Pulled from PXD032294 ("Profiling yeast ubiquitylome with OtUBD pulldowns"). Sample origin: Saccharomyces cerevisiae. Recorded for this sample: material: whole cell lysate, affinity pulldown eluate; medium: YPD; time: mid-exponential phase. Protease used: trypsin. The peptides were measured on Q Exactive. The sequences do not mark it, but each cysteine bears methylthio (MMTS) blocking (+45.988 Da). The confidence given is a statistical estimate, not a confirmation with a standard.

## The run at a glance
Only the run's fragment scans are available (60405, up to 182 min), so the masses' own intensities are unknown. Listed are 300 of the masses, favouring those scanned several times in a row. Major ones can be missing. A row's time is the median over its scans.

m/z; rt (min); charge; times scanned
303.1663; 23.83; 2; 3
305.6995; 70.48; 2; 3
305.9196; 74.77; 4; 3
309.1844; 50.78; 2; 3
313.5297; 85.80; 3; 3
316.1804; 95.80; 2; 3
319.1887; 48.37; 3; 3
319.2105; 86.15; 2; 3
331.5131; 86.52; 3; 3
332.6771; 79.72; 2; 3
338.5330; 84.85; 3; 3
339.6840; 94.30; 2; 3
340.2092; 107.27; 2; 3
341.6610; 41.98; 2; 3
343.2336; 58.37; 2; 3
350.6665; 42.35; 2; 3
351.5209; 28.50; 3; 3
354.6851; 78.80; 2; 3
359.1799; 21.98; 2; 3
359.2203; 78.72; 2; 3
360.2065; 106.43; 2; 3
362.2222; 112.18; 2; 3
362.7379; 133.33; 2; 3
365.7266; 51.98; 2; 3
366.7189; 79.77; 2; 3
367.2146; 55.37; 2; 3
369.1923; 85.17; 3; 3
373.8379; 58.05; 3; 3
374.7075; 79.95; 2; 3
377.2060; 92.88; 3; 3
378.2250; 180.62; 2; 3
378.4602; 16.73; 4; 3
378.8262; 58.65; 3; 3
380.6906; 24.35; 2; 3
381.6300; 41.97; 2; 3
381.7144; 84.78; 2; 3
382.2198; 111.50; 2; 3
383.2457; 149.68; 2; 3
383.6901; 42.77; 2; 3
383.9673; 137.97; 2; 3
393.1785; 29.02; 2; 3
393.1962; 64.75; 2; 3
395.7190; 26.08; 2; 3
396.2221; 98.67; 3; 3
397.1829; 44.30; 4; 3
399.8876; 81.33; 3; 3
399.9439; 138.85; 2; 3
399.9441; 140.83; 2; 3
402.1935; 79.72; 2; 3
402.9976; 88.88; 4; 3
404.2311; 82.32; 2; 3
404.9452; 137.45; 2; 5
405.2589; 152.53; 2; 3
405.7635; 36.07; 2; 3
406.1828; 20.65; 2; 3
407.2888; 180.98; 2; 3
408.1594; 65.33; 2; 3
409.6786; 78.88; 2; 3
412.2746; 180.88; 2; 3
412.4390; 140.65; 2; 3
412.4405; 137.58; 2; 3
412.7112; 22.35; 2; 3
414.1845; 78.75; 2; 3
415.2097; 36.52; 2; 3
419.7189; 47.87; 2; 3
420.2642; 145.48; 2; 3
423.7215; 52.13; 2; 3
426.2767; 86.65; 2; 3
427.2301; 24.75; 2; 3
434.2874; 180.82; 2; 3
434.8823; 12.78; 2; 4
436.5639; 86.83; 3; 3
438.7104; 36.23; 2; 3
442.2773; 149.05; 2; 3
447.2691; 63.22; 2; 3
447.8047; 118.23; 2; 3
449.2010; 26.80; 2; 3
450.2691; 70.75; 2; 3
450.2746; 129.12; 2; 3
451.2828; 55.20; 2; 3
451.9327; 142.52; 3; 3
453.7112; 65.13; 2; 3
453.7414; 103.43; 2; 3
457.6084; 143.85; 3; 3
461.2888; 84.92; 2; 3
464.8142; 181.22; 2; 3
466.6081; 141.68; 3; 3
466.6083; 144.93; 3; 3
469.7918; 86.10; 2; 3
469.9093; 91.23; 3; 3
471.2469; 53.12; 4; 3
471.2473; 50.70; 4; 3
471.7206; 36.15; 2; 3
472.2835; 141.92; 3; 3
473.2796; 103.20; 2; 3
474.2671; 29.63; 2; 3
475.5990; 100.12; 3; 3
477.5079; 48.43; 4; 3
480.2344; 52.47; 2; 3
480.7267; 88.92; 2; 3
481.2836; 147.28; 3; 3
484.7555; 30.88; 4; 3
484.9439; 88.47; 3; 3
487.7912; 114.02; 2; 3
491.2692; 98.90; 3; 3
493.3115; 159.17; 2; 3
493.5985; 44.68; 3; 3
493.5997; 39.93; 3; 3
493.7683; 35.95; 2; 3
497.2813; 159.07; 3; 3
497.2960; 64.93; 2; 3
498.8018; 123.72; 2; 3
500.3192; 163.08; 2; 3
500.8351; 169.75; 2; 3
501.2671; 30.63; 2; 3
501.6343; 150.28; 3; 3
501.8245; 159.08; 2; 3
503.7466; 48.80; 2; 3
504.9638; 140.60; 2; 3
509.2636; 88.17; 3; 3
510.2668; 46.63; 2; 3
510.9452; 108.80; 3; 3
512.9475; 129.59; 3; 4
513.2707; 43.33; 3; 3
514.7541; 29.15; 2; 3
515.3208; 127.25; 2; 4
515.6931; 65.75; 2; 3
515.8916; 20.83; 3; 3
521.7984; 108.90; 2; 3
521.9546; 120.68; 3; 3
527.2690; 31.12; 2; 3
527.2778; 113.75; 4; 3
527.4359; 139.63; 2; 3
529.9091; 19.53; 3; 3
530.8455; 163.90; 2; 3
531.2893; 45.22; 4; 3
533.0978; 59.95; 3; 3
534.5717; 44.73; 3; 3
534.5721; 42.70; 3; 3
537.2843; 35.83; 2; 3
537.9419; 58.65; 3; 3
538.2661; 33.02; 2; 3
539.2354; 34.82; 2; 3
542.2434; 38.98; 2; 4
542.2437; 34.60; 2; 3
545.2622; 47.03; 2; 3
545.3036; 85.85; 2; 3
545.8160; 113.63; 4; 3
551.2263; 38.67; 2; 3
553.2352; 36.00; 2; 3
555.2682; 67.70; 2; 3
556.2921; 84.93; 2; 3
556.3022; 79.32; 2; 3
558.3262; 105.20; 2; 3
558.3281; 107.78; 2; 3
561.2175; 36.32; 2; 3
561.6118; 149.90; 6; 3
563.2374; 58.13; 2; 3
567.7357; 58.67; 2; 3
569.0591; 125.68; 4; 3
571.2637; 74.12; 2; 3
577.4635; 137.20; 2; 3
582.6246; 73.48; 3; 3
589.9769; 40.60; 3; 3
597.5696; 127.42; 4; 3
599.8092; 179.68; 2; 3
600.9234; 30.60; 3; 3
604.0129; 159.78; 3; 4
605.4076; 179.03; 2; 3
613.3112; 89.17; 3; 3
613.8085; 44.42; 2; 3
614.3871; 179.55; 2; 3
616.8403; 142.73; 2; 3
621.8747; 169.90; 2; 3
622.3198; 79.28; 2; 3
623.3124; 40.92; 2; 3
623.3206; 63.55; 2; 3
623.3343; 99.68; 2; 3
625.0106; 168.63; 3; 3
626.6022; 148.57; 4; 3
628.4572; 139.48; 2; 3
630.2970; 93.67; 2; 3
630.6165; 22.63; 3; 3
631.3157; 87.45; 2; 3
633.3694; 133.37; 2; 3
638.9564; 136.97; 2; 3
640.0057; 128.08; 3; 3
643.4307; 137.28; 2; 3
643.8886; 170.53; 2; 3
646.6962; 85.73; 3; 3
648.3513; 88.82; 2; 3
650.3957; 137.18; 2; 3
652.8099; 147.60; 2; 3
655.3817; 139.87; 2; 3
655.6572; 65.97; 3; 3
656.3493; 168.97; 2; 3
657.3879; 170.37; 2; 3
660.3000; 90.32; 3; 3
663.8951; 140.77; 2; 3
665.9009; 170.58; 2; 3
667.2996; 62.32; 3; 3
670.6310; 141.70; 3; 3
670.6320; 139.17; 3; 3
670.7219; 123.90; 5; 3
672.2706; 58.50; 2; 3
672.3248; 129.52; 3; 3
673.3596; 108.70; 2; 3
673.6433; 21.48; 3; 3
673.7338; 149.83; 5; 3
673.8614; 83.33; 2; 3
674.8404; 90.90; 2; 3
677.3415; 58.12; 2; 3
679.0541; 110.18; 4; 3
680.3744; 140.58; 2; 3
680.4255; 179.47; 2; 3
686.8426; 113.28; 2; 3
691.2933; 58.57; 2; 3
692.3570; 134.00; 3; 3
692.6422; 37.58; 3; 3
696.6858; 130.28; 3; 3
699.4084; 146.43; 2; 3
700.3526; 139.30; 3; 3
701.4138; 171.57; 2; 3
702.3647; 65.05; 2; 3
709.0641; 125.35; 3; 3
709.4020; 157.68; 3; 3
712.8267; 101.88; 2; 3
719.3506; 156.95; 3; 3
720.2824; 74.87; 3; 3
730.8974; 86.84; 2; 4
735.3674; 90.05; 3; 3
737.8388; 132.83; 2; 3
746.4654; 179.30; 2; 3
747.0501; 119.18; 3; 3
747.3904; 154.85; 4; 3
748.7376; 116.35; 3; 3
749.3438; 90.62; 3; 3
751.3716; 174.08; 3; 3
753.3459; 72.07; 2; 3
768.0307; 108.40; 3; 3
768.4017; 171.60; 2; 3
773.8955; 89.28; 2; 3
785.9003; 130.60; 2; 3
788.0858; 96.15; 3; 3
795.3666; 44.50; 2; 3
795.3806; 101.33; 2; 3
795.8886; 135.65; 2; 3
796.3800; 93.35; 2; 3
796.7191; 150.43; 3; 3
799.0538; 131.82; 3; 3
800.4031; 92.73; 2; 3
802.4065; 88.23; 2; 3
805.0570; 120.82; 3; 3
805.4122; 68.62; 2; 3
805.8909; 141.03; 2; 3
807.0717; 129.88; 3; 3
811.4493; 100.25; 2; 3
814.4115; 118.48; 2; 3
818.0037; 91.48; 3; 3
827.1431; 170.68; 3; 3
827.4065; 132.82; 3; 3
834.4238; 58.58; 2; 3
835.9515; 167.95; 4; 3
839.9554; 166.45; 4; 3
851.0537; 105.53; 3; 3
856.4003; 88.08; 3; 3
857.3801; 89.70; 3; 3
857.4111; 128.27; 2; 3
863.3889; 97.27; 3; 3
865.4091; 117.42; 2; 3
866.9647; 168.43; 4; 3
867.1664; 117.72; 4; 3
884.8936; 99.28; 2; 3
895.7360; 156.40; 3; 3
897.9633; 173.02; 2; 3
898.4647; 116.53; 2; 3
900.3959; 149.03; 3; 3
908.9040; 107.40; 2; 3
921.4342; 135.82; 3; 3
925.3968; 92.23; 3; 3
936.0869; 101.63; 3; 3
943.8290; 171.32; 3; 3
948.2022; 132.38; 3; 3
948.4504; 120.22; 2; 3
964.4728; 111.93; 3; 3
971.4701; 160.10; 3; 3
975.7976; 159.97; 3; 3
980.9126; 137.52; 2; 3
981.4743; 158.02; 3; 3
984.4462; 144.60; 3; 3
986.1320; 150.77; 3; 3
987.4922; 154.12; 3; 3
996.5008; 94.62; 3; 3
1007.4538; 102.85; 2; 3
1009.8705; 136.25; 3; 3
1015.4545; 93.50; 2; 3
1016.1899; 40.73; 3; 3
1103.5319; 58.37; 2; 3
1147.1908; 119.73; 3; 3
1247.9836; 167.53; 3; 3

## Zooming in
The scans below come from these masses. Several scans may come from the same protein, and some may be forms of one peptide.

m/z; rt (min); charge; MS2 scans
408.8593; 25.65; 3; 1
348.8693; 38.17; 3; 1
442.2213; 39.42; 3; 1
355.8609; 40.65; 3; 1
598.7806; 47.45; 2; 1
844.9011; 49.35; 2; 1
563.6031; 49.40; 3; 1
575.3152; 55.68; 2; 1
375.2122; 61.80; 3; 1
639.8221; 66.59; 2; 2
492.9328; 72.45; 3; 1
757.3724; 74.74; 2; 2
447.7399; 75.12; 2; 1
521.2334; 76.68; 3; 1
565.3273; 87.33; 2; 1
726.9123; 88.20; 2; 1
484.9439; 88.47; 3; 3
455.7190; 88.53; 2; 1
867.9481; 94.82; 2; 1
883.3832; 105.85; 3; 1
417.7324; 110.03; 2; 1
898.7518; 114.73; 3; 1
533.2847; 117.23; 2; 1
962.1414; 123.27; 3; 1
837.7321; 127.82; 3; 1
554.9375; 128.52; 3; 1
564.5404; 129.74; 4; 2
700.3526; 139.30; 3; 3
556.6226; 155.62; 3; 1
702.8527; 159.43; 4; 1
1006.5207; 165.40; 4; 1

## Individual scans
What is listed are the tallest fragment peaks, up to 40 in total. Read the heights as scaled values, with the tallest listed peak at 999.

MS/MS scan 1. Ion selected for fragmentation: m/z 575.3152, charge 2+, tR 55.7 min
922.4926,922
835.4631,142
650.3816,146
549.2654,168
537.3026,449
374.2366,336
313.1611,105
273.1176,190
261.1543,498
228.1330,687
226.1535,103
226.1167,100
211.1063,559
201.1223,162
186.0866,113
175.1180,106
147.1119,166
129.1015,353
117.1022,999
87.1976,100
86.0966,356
Call: VQSGQIYINK
How sure: 0.99
From: DNA-directed RNA polymerase III subunit RPC2 (RET1, P22276)
Matched peaks:
922.4926 → y8+
228.1330 → b2+
211.1063 → b2-NH3+
261.1543 → y2+
537.3026 → y4+
86.0966 → Imm-L/I
129.1015 → y1-H2O+
374.2366 → y3+
273.1176 → internal QSG
147.1119 → y1+
650.3816 → y5+
835.4631 → y7+
186.0866 → internal GQ

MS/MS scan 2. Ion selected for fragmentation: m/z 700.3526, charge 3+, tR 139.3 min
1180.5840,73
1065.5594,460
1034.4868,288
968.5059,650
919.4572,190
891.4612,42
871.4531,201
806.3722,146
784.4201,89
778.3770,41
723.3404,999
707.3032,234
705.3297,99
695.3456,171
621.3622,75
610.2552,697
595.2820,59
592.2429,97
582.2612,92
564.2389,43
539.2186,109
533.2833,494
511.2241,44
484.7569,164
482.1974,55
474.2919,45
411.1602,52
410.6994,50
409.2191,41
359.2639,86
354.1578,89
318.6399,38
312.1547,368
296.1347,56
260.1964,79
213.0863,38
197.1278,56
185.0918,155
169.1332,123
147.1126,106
Call: GAADSHAIPVDPPSYFDVLK
How sure: 0.99
From: Arrestin-related trafficking adapter 6 (ALY1, P36117)
Matched peaks:
723.3404 → b8+
610.2552 → b7+
968.5059 → y8+
533.2833 → y9++
1065.5594 → y9+
312.1547 → internal PVD
1034.4868 → b11+
707.3032 → internal PPSYFD
871.4531 → y7+
919.4572 → b10+
695.3456 → a8+
484.7569 → y8++
185.0918 → internal PS
169.1332 → internal PV-CO
539.2186 → b6+
147.1126 → y1+
705.3297 → b8-H2O+
592.2429 → b7-H2O+
582.2612 → a7+
784.4201 → y6+
359.2639 → y3+
260.1964 → y2+
621.3622 → y5+
1180.5840 → y10+
197.1278 → internal PV
296.1347 → internal SHA
411.1602 → internal ADSH
410.6994 → b9++
474.2919 → y4+
511.2241 → a6+
891.4612 → a10+
409.2191 → internal SHAI
213.0863 → internal DP

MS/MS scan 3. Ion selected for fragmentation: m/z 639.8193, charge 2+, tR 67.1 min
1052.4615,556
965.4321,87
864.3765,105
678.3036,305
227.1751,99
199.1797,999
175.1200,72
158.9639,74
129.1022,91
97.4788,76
Call: LISTWDQNSSK
How sure: 0.90
From: Myosin-1 (MYO1, P08964)
Matched peaks:
199.1797 → a2+
1052.4615 → y9+
678.3036 → y6+
864.3765 → y7+
227.1751 → b2+
129.1022 → y1-H2O+
965.4321 → y8+

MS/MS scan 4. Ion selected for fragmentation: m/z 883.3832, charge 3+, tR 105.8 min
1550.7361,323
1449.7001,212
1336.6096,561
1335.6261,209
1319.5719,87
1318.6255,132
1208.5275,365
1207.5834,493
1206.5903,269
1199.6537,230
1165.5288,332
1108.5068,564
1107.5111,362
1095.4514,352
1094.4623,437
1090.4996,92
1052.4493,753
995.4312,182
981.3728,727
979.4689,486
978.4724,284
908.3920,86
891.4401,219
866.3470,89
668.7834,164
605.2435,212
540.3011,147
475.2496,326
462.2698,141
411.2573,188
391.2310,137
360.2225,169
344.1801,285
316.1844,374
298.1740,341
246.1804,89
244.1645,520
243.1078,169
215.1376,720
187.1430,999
Call: [-17.0265]-QNNQHFNDINQM[+15.9949]LGSSDEDAFPK
How sure: 0.99
From: Arrestin-related trafficking adapter 6 (ALY1, P36117)
Matched peaks:
1052.4493 → y10+
981.3728 → b8+
244.1645 → y2+
1094.4623 → b9+
1208.5275 → b10+
1165.5288 → y11+
605.2435 → b5+
995.4312 → y9+
668.7834 → b11++
462.2698 → y4+
391.2310 → y3+
866.3470 → b7+
908.3920 → y8+

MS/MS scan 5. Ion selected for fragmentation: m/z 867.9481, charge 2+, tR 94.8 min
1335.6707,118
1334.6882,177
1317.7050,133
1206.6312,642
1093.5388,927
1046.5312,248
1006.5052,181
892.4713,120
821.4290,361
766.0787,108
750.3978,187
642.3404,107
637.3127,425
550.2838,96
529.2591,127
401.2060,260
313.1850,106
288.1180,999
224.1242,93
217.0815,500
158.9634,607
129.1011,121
Call: TDALQISNAALSSSTQK
How sure: 0.99
From: Myosin-1 (MYO1, P08964)
Matched peaks:
288.1180 → b3+
1093.5388 → y11+
1206.6312 → y12+
217.0815 → b2+
637.3127 → y6+
821.4290 → y8+
401.2060 → b4+
750.3978 → y7+
1006.5052 → y10+
1334.6882 → y13+
529.2591 → b5+
129.1011 → y1-H2O+
892.4713 → y9+
642.3404 → b6+
313.1850 → internal ALQ
550.2838 → y5+

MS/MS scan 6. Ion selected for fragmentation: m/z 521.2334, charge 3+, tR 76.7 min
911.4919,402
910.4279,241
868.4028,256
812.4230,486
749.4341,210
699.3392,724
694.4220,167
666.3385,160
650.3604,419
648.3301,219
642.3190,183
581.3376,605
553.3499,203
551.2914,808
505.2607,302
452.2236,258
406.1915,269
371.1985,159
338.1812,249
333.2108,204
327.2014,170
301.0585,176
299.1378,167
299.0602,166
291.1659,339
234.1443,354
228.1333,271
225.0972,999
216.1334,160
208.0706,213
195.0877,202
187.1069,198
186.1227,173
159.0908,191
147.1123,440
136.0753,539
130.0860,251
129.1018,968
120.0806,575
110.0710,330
Call: M[+15.9949]SSDSKFDWEVSK
How sure: 0.90
From: Arrestin-related trafficking adapter 6 (ALY1, P36117)
Matched peaks:
129.1018 → y1-H2O+
120.0806 → Imm-F
147.1123 → y1+
234.1443 → y2+
130.0860 → y1-NH3+
910.4279 → y7+
648.3301 → y5+
333.2108 → y3+
159.0908 → Imm-W
216.1334 → y2-H2O+

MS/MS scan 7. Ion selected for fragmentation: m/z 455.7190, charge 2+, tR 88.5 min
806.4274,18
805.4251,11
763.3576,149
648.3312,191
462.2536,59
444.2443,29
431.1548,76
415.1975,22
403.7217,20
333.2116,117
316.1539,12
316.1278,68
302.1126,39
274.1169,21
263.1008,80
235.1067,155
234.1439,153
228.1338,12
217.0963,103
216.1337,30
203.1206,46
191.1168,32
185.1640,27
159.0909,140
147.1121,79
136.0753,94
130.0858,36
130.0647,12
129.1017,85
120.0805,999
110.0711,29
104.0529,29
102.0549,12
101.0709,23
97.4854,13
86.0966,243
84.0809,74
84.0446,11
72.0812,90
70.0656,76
Compared with scan 6, the neutral mass is about 651.25 Da lighter. Recurring here: scan 6's y1+, y2+, y3+ and y5+.
Call: FDWEVSK
How sure: 0.99
From: Arrestin-related trafficking adapter 6 (ALY1, P36117)
Matched peaks:
120.0805 → Imm-F
648.3312 → y5+
235.1067 → a2+
234.1439 → y2+
763.3576 → y6+
159.0909 → Imm-W
333.2116 → y3+
72.0812 → Imm-V
129.1017 → y1-H2O+
263.1008 → b2+
147.1121 → y1+
431.1548 → internal DWE
84.0809 → Imm-K-NH3
316.1278 → internal WE
462.2536 → y4+
302.1126 → internal DW
130.0858 → y1-NH3+
216.1337 → y2-H2O+
444.2443 → y4-H2O+
415.1975 → internal WEV
274.1169 → internal DW-CO
102.0549 → Imm-E
316.1539 → y5-NH3++
84.0446 → Imm-E-H2O

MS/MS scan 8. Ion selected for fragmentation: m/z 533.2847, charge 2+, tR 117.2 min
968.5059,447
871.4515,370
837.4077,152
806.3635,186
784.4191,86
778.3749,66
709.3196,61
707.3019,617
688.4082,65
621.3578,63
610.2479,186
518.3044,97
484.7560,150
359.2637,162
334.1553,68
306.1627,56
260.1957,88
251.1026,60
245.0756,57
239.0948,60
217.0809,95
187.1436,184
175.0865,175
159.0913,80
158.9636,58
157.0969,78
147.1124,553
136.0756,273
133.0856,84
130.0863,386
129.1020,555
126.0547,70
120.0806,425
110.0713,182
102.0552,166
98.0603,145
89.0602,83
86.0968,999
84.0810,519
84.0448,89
Against scan 2, the neutral mass is about 1033.48 Da lighter. Recurring here: that scan's y1+, y2+, y3+, y5+, y6+, y7+, y8+ and y8++.
Call: PPSYFDVLK
How sure: 0.99
From: Arrestin-related trafficking adapter 6 (ALY1, P36117)
Matched peaks:
86.0968 → Imm-L/I
707.3019 → b6+
129.1020 → y1-H2O+
147.1124 → y1+
84.0810 → Imm-K-NH3
968.5059 → y8+
120.0806 → Imm-F
130.0863 → y1-NH3+
871.4515 → y7+
136.0756 → Imm-Y
610.2479 → internal PSYFD
806.3635 → b7+
359.2637 → y3+
484.7560 → y8++
260.1957 → y2+
784.4191 → y6+
778.3749 → a7+
621.3578 → y5+
709.3196 → internal PSYFDV
251.1026 → internal SY

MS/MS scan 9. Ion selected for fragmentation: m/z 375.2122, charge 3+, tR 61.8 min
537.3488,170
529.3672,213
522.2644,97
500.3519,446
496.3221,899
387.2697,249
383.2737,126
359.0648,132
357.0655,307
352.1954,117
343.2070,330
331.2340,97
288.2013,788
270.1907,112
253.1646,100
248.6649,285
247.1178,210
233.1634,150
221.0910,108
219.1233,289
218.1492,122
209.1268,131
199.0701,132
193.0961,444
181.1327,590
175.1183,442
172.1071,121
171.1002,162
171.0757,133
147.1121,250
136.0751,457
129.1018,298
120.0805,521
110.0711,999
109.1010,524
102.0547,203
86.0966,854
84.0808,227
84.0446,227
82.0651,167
Call: LRIPGEDPAR
How sure: 0.99
From: Histone acetyltransferase RTT109 (RTT109, Q07794)
Matched peaks:
86.0966 → Imm-L/I
175.1183 → y1+
343.2070 → y3+
84.0446 → Imm-E-H2O
102.0547 → Imm-E
537.3488 → b5+
383.2737 → b3+
172.1071 → y3++
270.1907 → b2+
253.1646 → b2-NH3+

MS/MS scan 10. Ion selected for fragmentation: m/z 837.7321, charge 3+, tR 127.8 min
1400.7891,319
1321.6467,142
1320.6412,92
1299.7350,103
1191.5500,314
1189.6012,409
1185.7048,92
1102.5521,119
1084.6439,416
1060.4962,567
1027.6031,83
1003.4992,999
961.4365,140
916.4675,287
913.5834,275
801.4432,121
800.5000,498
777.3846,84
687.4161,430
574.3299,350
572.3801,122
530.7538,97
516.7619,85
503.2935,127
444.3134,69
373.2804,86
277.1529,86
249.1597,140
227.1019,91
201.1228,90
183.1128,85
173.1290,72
Call: GPEPSHIDQVMMSVSDNDQALIK
How sure: 0.99
From: DNA-directed RNA polymerase III subunit RPC2 (RET1, P22276)
Matched peaks:
1003.4992 → y9+
1060.4962 → b10+
1189.6012 → y11+
1191.5500 → b11+
916.4675 → y8+
1321.6467 → y12+ M+1
961.4365 → b9+
572.3801 → y5+
801.4432 → y7+
1102.5521 → y10+
530.7538 → b10++
1320.6412 → y12+
227.1019 → internal PE
373.2804 → y3+
444.3134 → y4+

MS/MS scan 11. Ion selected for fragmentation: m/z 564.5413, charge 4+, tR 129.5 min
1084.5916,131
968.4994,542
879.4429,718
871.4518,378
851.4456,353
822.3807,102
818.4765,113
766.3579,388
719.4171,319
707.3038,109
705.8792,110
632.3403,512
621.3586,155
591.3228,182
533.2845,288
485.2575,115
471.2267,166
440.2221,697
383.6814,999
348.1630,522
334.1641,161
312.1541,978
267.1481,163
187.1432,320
Compared with scan 2, this peptide measures about 156.10 Da heavier. The peaks in common include scan 2's y5+, y7+, y8+ and y9++. Moved by the same mass: scan 2's b7+ to 766.3579 (b8+ here), b8+ to 879.4429 (b9+ here).
Call: RGAADSHAIPVDPPSYFDVLK
How sure: 0.90
From: Arrestin-related trafficking adapter 6 (ALY1, P36117)
Matched peaks:
383.6814 → b8++
312.1541 → internal PVD
879.4429 → b9+
440.2221 → b9++
968.4994 → y8+
348.1630 → b7++
766.3579 → b8+
871.4518 → y7+
851.4456 → a9+
533.2845 → y9++
471.2267 → b5+
621.3586 → y5+
707.3038 → internal PPSYFD

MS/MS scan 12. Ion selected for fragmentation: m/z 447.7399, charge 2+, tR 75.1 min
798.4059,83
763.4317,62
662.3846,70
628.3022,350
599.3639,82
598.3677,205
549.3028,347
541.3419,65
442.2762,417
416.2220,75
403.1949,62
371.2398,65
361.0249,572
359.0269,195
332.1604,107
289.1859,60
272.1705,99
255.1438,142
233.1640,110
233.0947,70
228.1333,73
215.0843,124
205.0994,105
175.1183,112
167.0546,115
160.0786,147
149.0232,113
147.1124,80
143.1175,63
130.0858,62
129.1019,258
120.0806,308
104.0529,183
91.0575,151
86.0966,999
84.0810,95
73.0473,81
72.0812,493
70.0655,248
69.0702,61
Call: MTIPYAAK
How sure: 0.99
From: DNA-directed RNA polymerase III subunit RPC2 (RET1, P22276)
Matched peaks:
86.0966 → Imm-L/I
549.3028 → y5+
129.1019 → y1-H2O+
70.0655 → Imm-P
104.0529 → Imm-M
215.0843 → b2-H2O+
332.1604 → internal PYA
205.0994 → a2+
84.0810 → Imm-K-NH3
147.1124 → y1+
233.0947 → b2+
662.3846 → y6+
763.4317 → y7+
403.1949 → internal PYAA
130.0858 → y1-NH3+
289.1859 → y3+

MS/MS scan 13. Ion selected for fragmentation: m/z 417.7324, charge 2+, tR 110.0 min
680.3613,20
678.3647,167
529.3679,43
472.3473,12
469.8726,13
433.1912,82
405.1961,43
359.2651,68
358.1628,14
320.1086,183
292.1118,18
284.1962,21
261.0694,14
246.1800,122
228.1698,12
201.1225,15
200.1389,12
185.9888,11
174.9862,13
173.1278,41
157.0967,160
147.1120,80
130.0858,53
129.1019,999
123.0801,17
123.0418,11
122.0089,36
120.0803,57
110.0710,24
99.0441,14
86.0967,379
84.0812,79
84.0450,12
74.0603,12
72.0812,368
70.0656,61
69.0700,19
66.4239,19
Call: GVCGIIVK
How sure: 0.99
From: DNA-directed RNA polymerase III subunit RPC2 (RET1, P22276)
Matched peaks:
129.1019 → a2+
86.0967 → Imm-L/I
72.0812 → Imm-V
320.1086 → internal CGI
678.3647 → y6+
157.0967 → b2+
246.1800 → y2+
433.1912 → internal CGII
147.1120 → y1+
84.0812 → Imm-K-NH3
359.2651 → y3+
130.0858 → y1-NH3+
529.3679 → y5+
284.1962 → internal GII
472.3473 → y4+
228.1698 → y2-H2O+

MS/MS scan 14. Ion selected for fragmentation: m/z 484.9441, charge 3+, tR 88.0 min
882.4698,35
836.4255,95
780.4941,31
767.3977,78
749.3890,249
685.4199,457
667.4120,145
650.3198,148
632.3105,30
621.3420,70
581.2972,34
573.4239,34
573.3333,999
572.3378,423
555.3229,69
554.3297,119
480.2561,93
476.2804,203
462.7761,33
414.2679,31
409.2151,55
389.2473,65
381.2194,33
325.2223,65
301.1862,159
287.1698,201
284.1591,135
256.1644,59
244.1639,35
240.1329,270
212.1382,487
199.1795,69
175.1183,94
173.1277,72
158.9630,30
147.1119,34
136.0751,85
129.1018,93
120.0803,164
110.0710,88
Call: ASLHATSVLPSTIR
How sure: 0.99
From: Arrestin-related trafficking adapter 6 (ALY1, P36117)
Matched peaks:
573.3333 → y5+
749.3890 → b8-H2O+
476.2804 → y4+
287.1698 → y5++
650.3198 → b7-H2O+
175.1183 → y1+
480.2561 → b5+
110.0710 → Imm-H
767.3977 → b8+
555.3229 → y5-H2O+
389.2473 → y3+
409.2151 → b4+
244.1639 → a3+
581.2972 → b6+
381.2194 → a4+

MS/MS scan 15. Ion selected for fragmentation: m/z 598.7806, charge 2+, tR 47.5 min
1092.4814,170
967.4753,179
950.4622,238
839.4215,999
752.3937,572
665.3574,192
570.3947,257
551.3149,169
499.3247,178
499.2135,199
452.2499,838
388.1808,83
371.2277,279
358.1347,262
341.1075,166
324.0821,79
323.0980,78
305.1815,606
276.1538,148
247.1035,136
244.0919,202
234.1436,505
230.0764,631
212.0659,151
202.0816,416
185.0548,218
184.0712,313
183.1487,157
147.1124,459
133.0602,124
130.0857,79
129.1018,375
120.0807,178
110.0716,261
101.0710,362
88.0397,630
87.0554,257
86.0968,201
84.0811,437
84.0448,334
Call: NDQSSNVFASK
How sure: 0.99
From: Arrestin-related trafficking adapter 6 (ALY1, P36117)
Matched peaks:
839.4215 → y8+
452.2499 → y4+
230.0764 → b2+
88.0397 → Imm-D
305.1815 → y3+
752.3937 → y7+
234.1436 → y2+
147.1124 → y1+
84.0811 → Imm-K-NH3
202.0816 → a2+
129.1018 → y1-H2O+
101.0710 → Imm-Q
84.0448 → Imm-Q-NH3
358.1347 → b3+
87.0554 → a1+
950.4622 → y9-NH3+
244.0919 → internal DQ
665.3574 → y6+
967.4753 → y9+
120.0807 → Imm-F
551.3149 → y5+
341.1075 → b3-NH3+
212.0659 → b2-H2O+
388.1808 → internal SSNV
130.0857 → y1-NH3+

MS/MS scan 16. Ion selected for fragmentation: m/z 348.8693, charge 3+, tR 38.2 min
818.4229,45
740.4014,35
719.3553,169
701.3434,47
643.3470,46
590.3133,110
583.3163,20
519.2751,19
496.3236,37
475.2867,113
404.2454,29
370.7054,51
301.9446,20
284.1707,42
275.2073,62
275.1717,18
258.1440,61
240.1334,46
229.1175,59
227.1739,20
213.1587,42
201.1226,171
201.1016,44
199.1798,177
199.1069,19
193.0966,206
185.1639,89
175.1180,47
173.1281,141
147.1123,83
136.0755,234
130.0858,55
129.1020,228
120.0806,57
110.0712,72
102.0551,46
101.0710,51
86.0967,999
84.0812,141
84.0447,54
Call: IIVEADEKK
How sure: 0.99
From: DNA-directed RNA polymerase III subunit RPC2 (RET1, P22276)
Matched peaks:
86.0967 → Imm-L/I
129.1020 → y1-H2O+
199.1798 → a2+
201.1226 → internal VE-CO
719.3553 → y6+
84.0812 → Imm-K-NH3
590.3133 → y5+
185.1639 → internal IV-CO
147.1123 → y1+
275.2073 → y2+
258.1440 → internal EK
229.1175 → internal VE
130.0858 → y1-NH3+
84.0447 → Imm-E-H2O
701.3434 → y6-H2O+
240.1334 → internal EK-H2O
102.0551 → Imm-E
818.4229 → y7+
213.1587 → internal IV
404.2454 → y3+
227.1739 → b2+
519.2751 → y4+

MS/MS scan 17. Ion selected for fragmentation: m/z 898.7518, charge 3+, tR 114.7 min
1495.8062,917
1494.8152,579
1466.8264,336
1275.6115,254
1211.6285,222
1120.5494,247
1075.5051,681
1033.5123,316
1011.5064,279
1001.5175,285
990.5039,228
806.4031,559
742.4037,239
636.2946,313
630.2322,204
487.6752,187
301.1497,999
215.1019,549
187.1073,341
Call: VDENGDPIWQHQSLGPDGLGEVGM[+15.9949]K
How sure: 0.90
From: DNA-directed RNA polymerase III subunit RPC2 (RET1, P22276)
Matched peaks:
1075.5051 → y11+
806.4031 → y8+
215.1019 → b2+
187.1073 → a2+
636.2946 → y6+
1011.5064 → y11-CH4SO+
1275.6115 → y13+
742.4037 → y8-CH4SO+
630.2322 → b6+

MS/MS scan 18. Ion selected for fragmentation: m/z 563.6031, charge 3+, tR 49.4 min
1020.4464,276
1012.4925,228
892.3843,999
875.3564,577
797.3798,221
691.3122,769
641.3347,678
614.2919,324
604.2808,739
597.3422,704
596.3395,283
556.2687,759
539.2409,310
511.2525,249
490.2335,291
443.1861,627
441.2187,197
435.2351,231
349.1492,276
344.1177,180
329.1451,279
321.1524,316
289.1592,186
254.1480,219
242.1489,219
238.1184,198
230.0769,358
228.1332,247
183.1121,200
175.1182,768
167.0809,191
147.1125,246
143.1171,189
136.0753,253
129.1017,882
Call: INDNVIQSNSNSNNR
How sure: 0.99
From: Arrestin-related trafficking adapter 6 (ALY1, P36117)
Matched peaks:
892.3843 → y8+
691.3122 → y6+
175.1182 → y1+
556.2687 → b5+
604.2808 → y5+
443.1861 → internal NDNV
875.3564 → y8-NH3+
230.0769 → internal ND
539.2409 → b5-NH3+
490.2335 → y4+
329.1451 → internal DNV
1020.4464 → y9+
228.1332 → b2+
242.1489 → internal IQ
289.1592 → y2+
344.1177 → internal NDN

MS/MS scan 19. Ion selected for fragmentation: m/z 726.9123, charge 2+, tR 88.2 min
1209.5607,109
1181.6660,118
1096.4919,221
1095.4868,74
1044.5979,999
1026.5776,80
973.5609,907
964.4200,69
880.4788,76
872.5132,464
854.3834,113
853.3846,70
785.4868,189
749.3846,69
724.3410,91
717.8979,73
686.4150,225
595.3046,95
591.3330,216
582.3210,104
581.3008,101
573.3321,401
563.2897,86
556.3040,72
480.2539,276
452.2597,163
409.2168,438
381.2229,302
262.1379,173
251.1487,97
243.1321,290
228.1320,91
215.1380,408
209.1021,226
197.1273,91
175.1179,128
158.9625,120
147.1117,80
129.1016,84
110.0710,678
The same neutral mass as scan 14, in a different charge state and at about the same time. Shared peaks include scan 14's b4+, b5+, b6+, y1+ and y5+.
Call: ASLHATSVLPSTIR
How sure: 0.99
From: Arrestin-related trafficking adapter 6 (ALY1, P36117)
Matched peaks:
1044.5979 → y10+
973.5609 → y9+
110.0710 → Imm-H
872.5132 → y8+
409.2168 → b4+
215.1380 → internal TI
573.3321 → y5+
381.2229 → a4+
480.2539 → b5+
209.1021 → internal HA
686.4150 → y6+
591.3330 → y11++
785.4868 → y7+
452.2597 → a5+
175.1179 → y1+
1181.6660 → y11+
582.3210 → y11-H2O++
581.3008 → b6+
251.1487 → internal LH
197.1273 → internal TI-H2O
563.2897 → b6-H2O+
880.4788 → b9+
717.8979 → precursor-H2O++
556.3040 → y5-NH3+
749.3846 → b8-H2O+

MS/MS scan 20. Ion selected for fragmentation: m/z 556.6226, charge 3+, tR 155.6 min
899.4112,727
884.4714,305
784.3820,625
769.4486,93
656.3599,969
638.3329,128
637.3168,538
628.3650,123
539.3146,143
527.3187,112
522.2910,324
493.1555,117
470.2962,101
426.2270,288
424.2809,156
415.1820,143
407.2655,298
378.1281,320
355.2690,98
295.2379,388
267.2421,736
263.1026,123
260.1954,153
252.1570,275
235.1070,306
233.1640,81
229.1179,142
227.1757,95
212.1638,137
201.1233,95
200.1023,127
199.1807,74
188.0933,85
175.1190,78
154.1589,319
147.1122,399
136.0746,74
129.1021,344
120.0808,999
Call: KLLDGELDFDDFLK
How sure: 0.99
From: DNA-directed RNA polymerase III subunit RPC2 (RET1, P22276)
Matched peaks:
120.0808 → Imm-F
656.3599 → b6+
899.4112 → y7+
784.3820 → y6+
637.3168 → y5+
147.1122 → y1+
129.1021 → y1-H2O+
522.2910 → y4+
378.1281 → internal DFD
235.1070 → internal DF-CO
884.4714 → b8+
407.2655 → y3+
260.1954 → y2+
415.1820 → internal LDGE
229.1179 → internal LD
263.1026 → internal DF
628.3650 → a6+
493.1555 → internal DFDD
527.3187 → b5+
470.2962 → b4+
355.2690 → b3+
227.1757 → internal LL
201.1233 → internal LD-CO
769.4486 → b7+
199.1807 → internal LL-CO

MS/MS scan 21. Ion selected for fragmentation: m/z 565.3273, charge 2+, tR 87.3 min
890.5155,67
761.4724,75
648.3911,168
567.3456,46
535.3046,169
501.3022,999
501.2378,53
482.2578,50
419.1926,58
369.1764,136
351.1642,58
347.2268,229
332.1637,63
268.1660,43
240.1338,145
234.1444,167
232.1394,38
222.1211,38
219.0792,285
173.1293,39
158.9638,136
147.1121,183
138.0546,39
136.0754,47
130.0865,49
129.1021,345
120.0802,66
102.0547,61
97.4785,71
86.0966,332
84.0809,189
Call: [-17.0265]-QKELLSSTIK
How sure: 0.99
From: Myosin-1 (MYO1, P08964)
Matched peaks:
501.3022 → y9-NH3++
129.1021 → y1-H2O+
86.0966 → Imm-L/I
84.0809 → Imm-K-NH3
147.1121 → y1+
535.3046 → y5+
648.3911 → y6+
240.1338 → b2+
369.1764 → b3+
761.4724 → y7+
890.5155 → y8+
102.0547 → Imm-E
351.1642 → b3-H2O+
482.2578 → b4+
130.0865 → y1-NH3+
222.1211 → b2-H2O+

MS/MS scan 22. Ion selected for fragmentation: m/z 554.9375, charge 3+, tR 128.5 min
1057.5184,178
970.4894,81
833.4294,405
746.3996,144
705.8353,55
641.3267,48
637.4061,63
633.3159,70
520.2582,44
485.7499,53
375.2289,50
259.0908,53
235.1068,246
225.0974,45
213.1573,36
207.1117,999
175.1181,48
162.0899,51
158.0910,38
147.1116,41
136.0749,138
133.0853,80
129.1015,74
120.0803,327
Call: SFEEISHSLEESLR
How sure: 0.99
From: Nuclear control of ATPase protein 2 (NCA2, Q12374)
Matched peaks:
207.1117 → a2+
833.4294 → y7+
120.0803 → Imm-F
235.1068 → b2+
1057.5184 → y9+
746.3996 → y6+
970.4894 → y8+
633.3159 → y5+
705.8353 → y12-H2O++
485.7499 → y8++
259.0908 → internal EE
375.2289 → y3+
641.3267 → y11-H2O++
175.1181 → y1+
225.0974 → internal SH
520.2582 → y9-H2O++
158.0910 → y1-NH3+

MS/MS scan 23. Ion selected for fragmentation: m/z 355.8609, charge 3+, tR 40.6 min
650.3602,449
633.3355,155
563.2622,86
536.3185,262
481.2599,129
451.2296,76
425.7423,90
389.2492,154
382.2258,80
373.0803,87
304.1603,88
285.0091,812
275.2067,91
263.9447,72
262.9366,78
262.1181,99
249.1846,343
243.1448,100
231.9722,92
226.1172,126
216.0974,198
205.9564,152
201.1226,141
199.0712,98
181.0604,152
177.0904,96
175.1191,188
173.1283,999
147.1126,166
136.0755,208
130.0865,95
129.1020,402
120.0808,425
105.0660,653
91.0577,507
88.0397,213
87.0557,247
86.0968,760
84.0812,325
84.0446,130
Call: SQSLNFNKK
How sure: 0.99
From: Arrestin-related trafficking adapter 6 (ALY1, P36117)
Matched peaks:
86.0968 → Imm-L/I
650.3602 → y5+
120.0808 → Imm-F
129.1020 → y1-H2O+
84.0812 → Imm-K-NH3
536.3185 → y4+
87.0557 → Imm-N
216.0974 → b2+
147.1126 → y1+
633.3355 → y5-NH3+
389.2492 → y3+
84.0446 → Imm-Q-NH3
481.2599 → y8-NH3++
199.0712 → b2-NH3+
130.0865 → y1-NH3+
275.2067 → y2+
425.7423 → y7++
382.2258 → y6++
451.2296 → b8-H2O++

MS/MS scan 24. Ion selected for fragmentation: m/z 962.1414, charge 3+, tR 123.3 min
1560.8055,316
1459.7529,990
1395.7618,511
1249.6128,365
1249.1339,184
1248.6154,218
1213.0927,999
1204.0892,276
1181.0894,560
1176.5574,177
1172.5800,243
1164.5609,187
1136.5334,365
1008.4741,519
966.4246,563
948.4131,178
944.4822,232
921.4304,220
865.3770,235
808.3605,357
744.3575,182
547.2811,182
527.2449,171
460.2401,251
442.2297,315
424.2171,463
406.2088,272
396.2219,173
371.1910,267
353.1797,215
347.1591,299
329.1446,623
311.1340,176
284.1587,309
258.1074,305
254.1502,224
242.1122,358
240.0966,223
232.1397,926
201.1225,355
Call: LSTSAPSENVNSHTPILQSLNM[+15.9949]SLDGR
How sure: 0.99
From: Arrestin-related trafficking adapter 6 (ALY1, P36117)
Matched peaks:
1213.0927 → b23++
1459.7529 → y13+
232.1397 → y2+
1008.4741 → y9+
1395.7618 → y13-CH4SO+
1136.5334 → y10+
1249.6128 → y11+
808.3605 → y7+
201.1225 → b2+
1560.8055 → y14+
442.2297 → b5-H2O+
284.1587 → b3-H2O+
1204.0892 → b23-H2O++
371.1910 → b4-H2O+
460.2401 → b5+
944.4822 → y9-CH4SO+
1248.6154 → y23++
1164.5609 → y21++
744.3575 → y7-CH4SO+
547.2811 → y5+
527.2449 → internal PSENV

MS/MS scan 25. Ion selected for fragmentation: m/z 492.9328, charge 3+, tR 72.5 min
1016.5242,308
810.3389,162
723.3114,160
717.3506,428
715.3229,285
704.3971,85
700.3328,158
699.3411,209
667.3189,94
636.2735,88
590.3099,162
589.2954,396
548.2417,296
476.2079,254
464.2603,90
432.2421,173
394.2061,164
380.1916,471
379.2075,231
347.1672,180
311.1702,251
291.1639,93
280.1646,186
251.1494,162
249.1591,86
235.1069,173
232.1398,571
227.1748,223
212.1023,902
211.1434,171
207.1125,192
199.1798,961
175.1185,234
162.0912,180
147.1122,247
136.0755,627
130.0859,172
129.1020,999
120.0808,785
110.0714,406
Call: IKPLLTSSNDMTR selected as M+1
How sure: 0.80
From: Myosin-1 (MYO1, P08964), if the peptide is right
Matched peaks:
175.1185 → y1+
810.3389 → y7+
723.3114 → y6+
636.2735 → y5+

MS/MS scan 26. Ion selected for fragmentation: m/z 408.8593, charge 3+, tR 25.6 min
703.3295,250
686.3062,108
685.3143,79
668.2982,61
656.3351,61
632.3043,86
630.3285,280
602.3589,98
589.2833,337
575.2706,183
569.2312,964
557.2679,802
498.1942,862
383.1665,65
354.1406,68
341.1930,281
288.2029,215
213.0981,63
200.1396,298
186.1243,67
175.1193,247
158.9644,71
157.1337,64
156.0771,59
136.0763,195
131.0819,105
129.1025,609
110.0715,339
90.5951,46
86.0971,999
Call: [-17.0265]-QRDDAVSEHGK
How sure: 0.99
From: Myosin-1 (MYO1, P08964)
Matched peaks:
569.2312 → b5+
498.1942 → b4+
557.2679 → y5+
129.1025 → y1-H2O+
110.0715 → Imm-H
341.1930 → y3+
354.1406 → internal SEH
186.1243 → y2-H2O+
383.1665 → b3+
656.3351 → y6+
668.2982 → b6+

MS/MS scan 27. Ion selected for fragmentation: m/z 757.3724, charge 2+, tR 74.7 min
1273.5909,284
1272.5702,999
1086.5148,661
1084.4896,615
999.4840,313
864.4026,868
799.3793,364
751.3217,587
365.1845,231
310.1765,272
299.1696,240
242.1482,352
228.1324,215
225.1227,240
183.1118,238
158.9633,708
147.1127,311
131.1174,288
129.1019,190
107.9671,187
Call: IQGESSLSSSDIYK
How sure: 0.99
From: Myosin-1 (MYO1, P08964)
Matched peaks:
1272.5702 → y12+
1086.5148 → y10+
799.3793 → y7+
242.1482 → b2+
999.4840 → y9+
147.1127 → y1+
310.1765 → y2+
225.1227 → b2-NH3+
299.1696 → b3+
129.1019 → y1-H2O+

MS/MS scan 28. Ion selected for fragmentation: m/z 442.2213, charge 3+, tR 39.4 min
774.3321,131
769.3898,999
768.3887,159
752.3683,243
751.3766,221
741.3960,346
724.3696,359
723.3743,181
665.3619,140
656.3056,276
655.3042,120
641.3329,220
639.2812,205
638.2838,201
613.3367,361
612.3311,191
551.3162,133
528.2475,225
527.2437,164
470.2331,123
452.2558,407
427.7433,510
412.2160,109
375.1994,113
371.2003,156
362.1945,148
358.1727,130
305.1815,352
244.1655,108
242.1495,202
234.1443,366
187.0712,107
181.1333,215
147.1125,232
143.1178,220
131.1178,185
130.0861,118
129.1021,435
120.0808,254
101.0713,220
Relative to scan 15, this peptide measures about 128.10 Da heavier. Recurring here: that scan's y1+, y2+, y3+, y4+, y5+ and y6+. Moved by the same mass: that scan's b2+ to 358.1727 (b3+ here).
Call: KNDQSSNVFASK
How sure: 0.99
From: Arrestin-related trafficking adapter 6 (ALY1, P36117)
Matched peaks:
129.1021 → y1-H2O+
452.2558 → y4+
234.1443 → y2+
305.1815 → y3+
120.0808 → Imm-F
147.1125 → y1+
101.0713 → Imm-Q
665.3619 → y6+
551.3162 → y5+
774.3321 → b7+
358.1727 → b3+
130.0861 → y1-NH3+

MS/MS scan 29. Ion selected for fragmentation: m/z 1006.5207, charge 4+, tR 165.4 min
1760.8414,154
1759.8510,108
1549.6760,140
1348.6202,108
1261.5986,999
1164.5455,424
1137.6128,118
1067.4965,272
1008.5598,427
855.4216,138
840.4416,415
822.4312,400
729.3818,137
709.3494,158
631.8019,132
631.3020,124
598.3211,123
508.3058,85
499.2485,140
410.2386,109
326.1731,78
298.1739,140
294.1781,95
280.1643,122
Call: ELTSPQALPLSPITSPILNYQPLSNSPPPDFDFDLAK
How sure: 0.60
From: Arrestin-related trafficking adapter 6 (ALY1, P36117), if the peptide is right
Matched peaks:
1261.5986 → y11+
1164.5455 → y10+
840.4416 → b8+
822.4312 → b8-H2O+
1067.4965 → y9+
709.3494 → b7-H2O+
1760.8414 → y16+ M+1
1549.6760 → y14+
499.2485 → internal PLSNS
298.1739 → internal PLS
855.4216 → y7+
631.8019 → y11++ M+1
631.3020 → y11++
280.1643 → internal PLS-H2O
1137.6128 → b11+
410.2386 → internal PQAL
1759.8510 → y16+
1348.6202 → y12+
508.3058 → internal PLSPI
326.1731 → b3-H2O+

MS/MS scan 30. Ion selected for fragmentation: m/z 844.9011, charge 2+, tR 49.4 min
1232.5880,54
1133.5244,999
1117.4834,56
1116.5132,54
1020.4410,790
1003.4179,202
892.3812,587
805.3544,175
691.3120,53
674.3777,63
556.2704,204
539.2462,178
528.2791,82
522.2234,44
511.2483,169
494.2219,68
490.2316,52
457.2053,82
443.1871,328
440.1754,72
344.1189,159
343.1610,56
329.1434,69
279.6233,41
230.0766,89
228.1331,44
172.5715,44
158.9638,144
The same neutral mass as scan 18, in a different charge state and at about the same time. Recurring here: that scan's b2+, b5+, y4+, y6+, y8+ and y9+.
Call: INDNVIQSNSNSNNR
How sure: 0.99
From: Arrestin-related trafficking adapter 6 (ALY1, P36117)
Matched peaks:
1133.5244 → y10+
1020.4410 → y9+
892.3812 → y8+
443.1871 → internal NDNV
556.2704 → b5+
1003.4179 → y9-NH3+
539.2462 → b5-NH3+
805.3544 → y7+
344.1189 → internal NDN
230.0766 → internal ND
457.2053 → b4+
528.2791 → a5+
440.1754 → b4-NH3+
329.1434 → internal DNV
343.1610 → b3+
1232.5880 → y11+
1116.5132 → y10-NH3+
691.3120 → y6+
490.2316 → y4+
228.1331 → b2+

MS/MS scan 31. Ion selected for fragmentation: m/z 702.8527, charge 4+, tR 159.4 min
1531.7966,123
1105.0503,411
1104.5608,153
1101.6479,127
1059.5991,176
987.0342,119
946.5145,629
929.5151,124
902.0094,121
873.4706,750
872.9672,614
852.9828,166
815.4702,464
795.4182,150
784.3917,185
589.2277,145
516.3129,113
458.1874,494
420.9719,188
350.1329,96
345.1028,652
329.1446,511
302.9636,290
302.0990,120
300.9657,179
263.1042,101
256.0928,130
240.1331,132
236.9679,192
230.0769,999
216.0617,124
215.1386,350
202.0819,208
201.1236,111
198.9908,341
Call: NDVSAICSNLGVDEKDFQTAILRPR selected as M+1
How sure: 0.85
From: Myosin-1 (MYO1, P08964)
Matched peaks:
230.0769 → b2+
873.4706 → y15++ M+1
872.9672 → y15++
329.1446 → b3+
202.0819 → a2+
1104.5608 → y19++
1101.6479 → y9+
929.5151 → y16++

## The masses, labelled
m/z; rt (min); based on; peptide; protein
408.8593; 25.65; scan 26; [-17.0265]-QRDDAVSEHGK; MYO1
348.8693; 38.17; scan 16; IIVEADEKK; RET1
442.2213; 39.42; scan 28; KNDQSSNVFASK; ALY1
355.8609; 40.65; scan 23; SQSLNFNKK; ALY1
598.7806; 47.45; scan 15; NDQSSNVFASK; ALY1
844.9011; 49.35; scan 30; INDNVIQSNSNSNNR; ALY1
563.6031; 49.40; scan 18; INDNVIQSNSNSNNR; ALY1
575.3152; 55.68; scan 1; VQSGQIYINK; RET1
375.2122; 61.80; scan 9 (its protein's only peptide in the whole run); LRIPGEDPAR; RTT109 (rests on one peptide)
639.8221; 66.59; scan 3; LISTWDQNSSK; MYO1
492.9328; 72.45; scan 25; IKPLLTSSNDMTR selected as M+1 (uncertain); MYO1, if the peptide is right
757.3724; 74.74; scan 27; IQGESSLSSSDIYK; MYO1
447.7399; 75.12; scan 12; MTIPYAAK; RET1
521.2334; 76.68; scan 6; M[+15.9949]SSDSKFDWEVSK; ALY1
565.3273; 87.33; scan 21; [-17.0265]-QKELLSSTIK; MYO1
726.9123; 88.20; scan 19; ASLHATSVLPSTIR; ALY1
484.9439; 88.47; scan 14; ASLHATSVLPSTIR; ALY1
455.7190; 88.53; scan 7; FDWEVSK; ALY1
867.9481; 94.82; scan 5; TDALQISNAALSSSTQK; MYO1
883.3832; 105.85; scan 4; [-17.0265]-QNNQHFNDINQM[+15.9949]LGSSDEDAFPK; ALY1
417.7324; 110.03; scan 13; GVCGIIVK; RET1
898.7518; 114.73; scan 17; VDENGDPIWQHQSLGPDGLGEVGM[+15.9949]K; RET1
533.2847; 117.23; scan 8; PPSYFDVLK; ALY1
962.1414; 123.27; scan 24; LSTSAPSENVNSHTPILQSLNM[+15.9949]SLDGR; ALY1
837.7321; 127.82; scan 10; GPEPSHIDQVMMSVSDNDQALIK; RET1
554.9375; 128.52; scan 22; SFEEISHSLEESLR; NCA2
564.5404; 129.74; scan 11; RGAADSHAIPVDPPSYFDVLK; ALY1
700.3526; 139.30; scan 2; GAADSHAIPVDPPSYFDVLK; ALY1
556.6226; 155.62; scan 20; KLLDGELDFDDFLK; RET1
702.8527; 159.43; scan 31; NDVSAICSNLGVDEKDFQTAILRPR selected as M+1; MYO1
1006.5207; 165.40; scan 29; ELTSPQALPLSPITSPILNYQPLSNSPPPDFDFDLAK (uncertain); ALY1, if the peptide is right

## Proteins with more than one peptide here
- Scans 1, 10, 12, 13, 16, 17 and 20: 7 peptides of DNA-directed RNA polymerase III subunit RPC2 (RET1, P22276). These scans cover residues 205-213, 629-642, 811-845, 875-897, 920-927 and 1119-1126 of its 1149 residues.
- Scans 2, 4, 6, 7, 8, 11, 14, 15, 18, 19, 23, 24, 28 and 30: 12 peptides of Arrestin-related trafficking adapter 6 (ALY1, P36117). These scans cover residues 608-619, 671-691, 754-780, 785-830, 836-850 and 872-884 of its 915 residues. Scan 29 may belong here too.
- Scans 3, 5, 21, 26, 27 and 31: 6 peptides of Myosin-1 (MYO1, P08964). These scans cover residues 382-406, 558-568, 1118-1128, 1355-1368, 1470-1479 and 1695-1711 of its 1928 residues. Scan 25 may belong here too.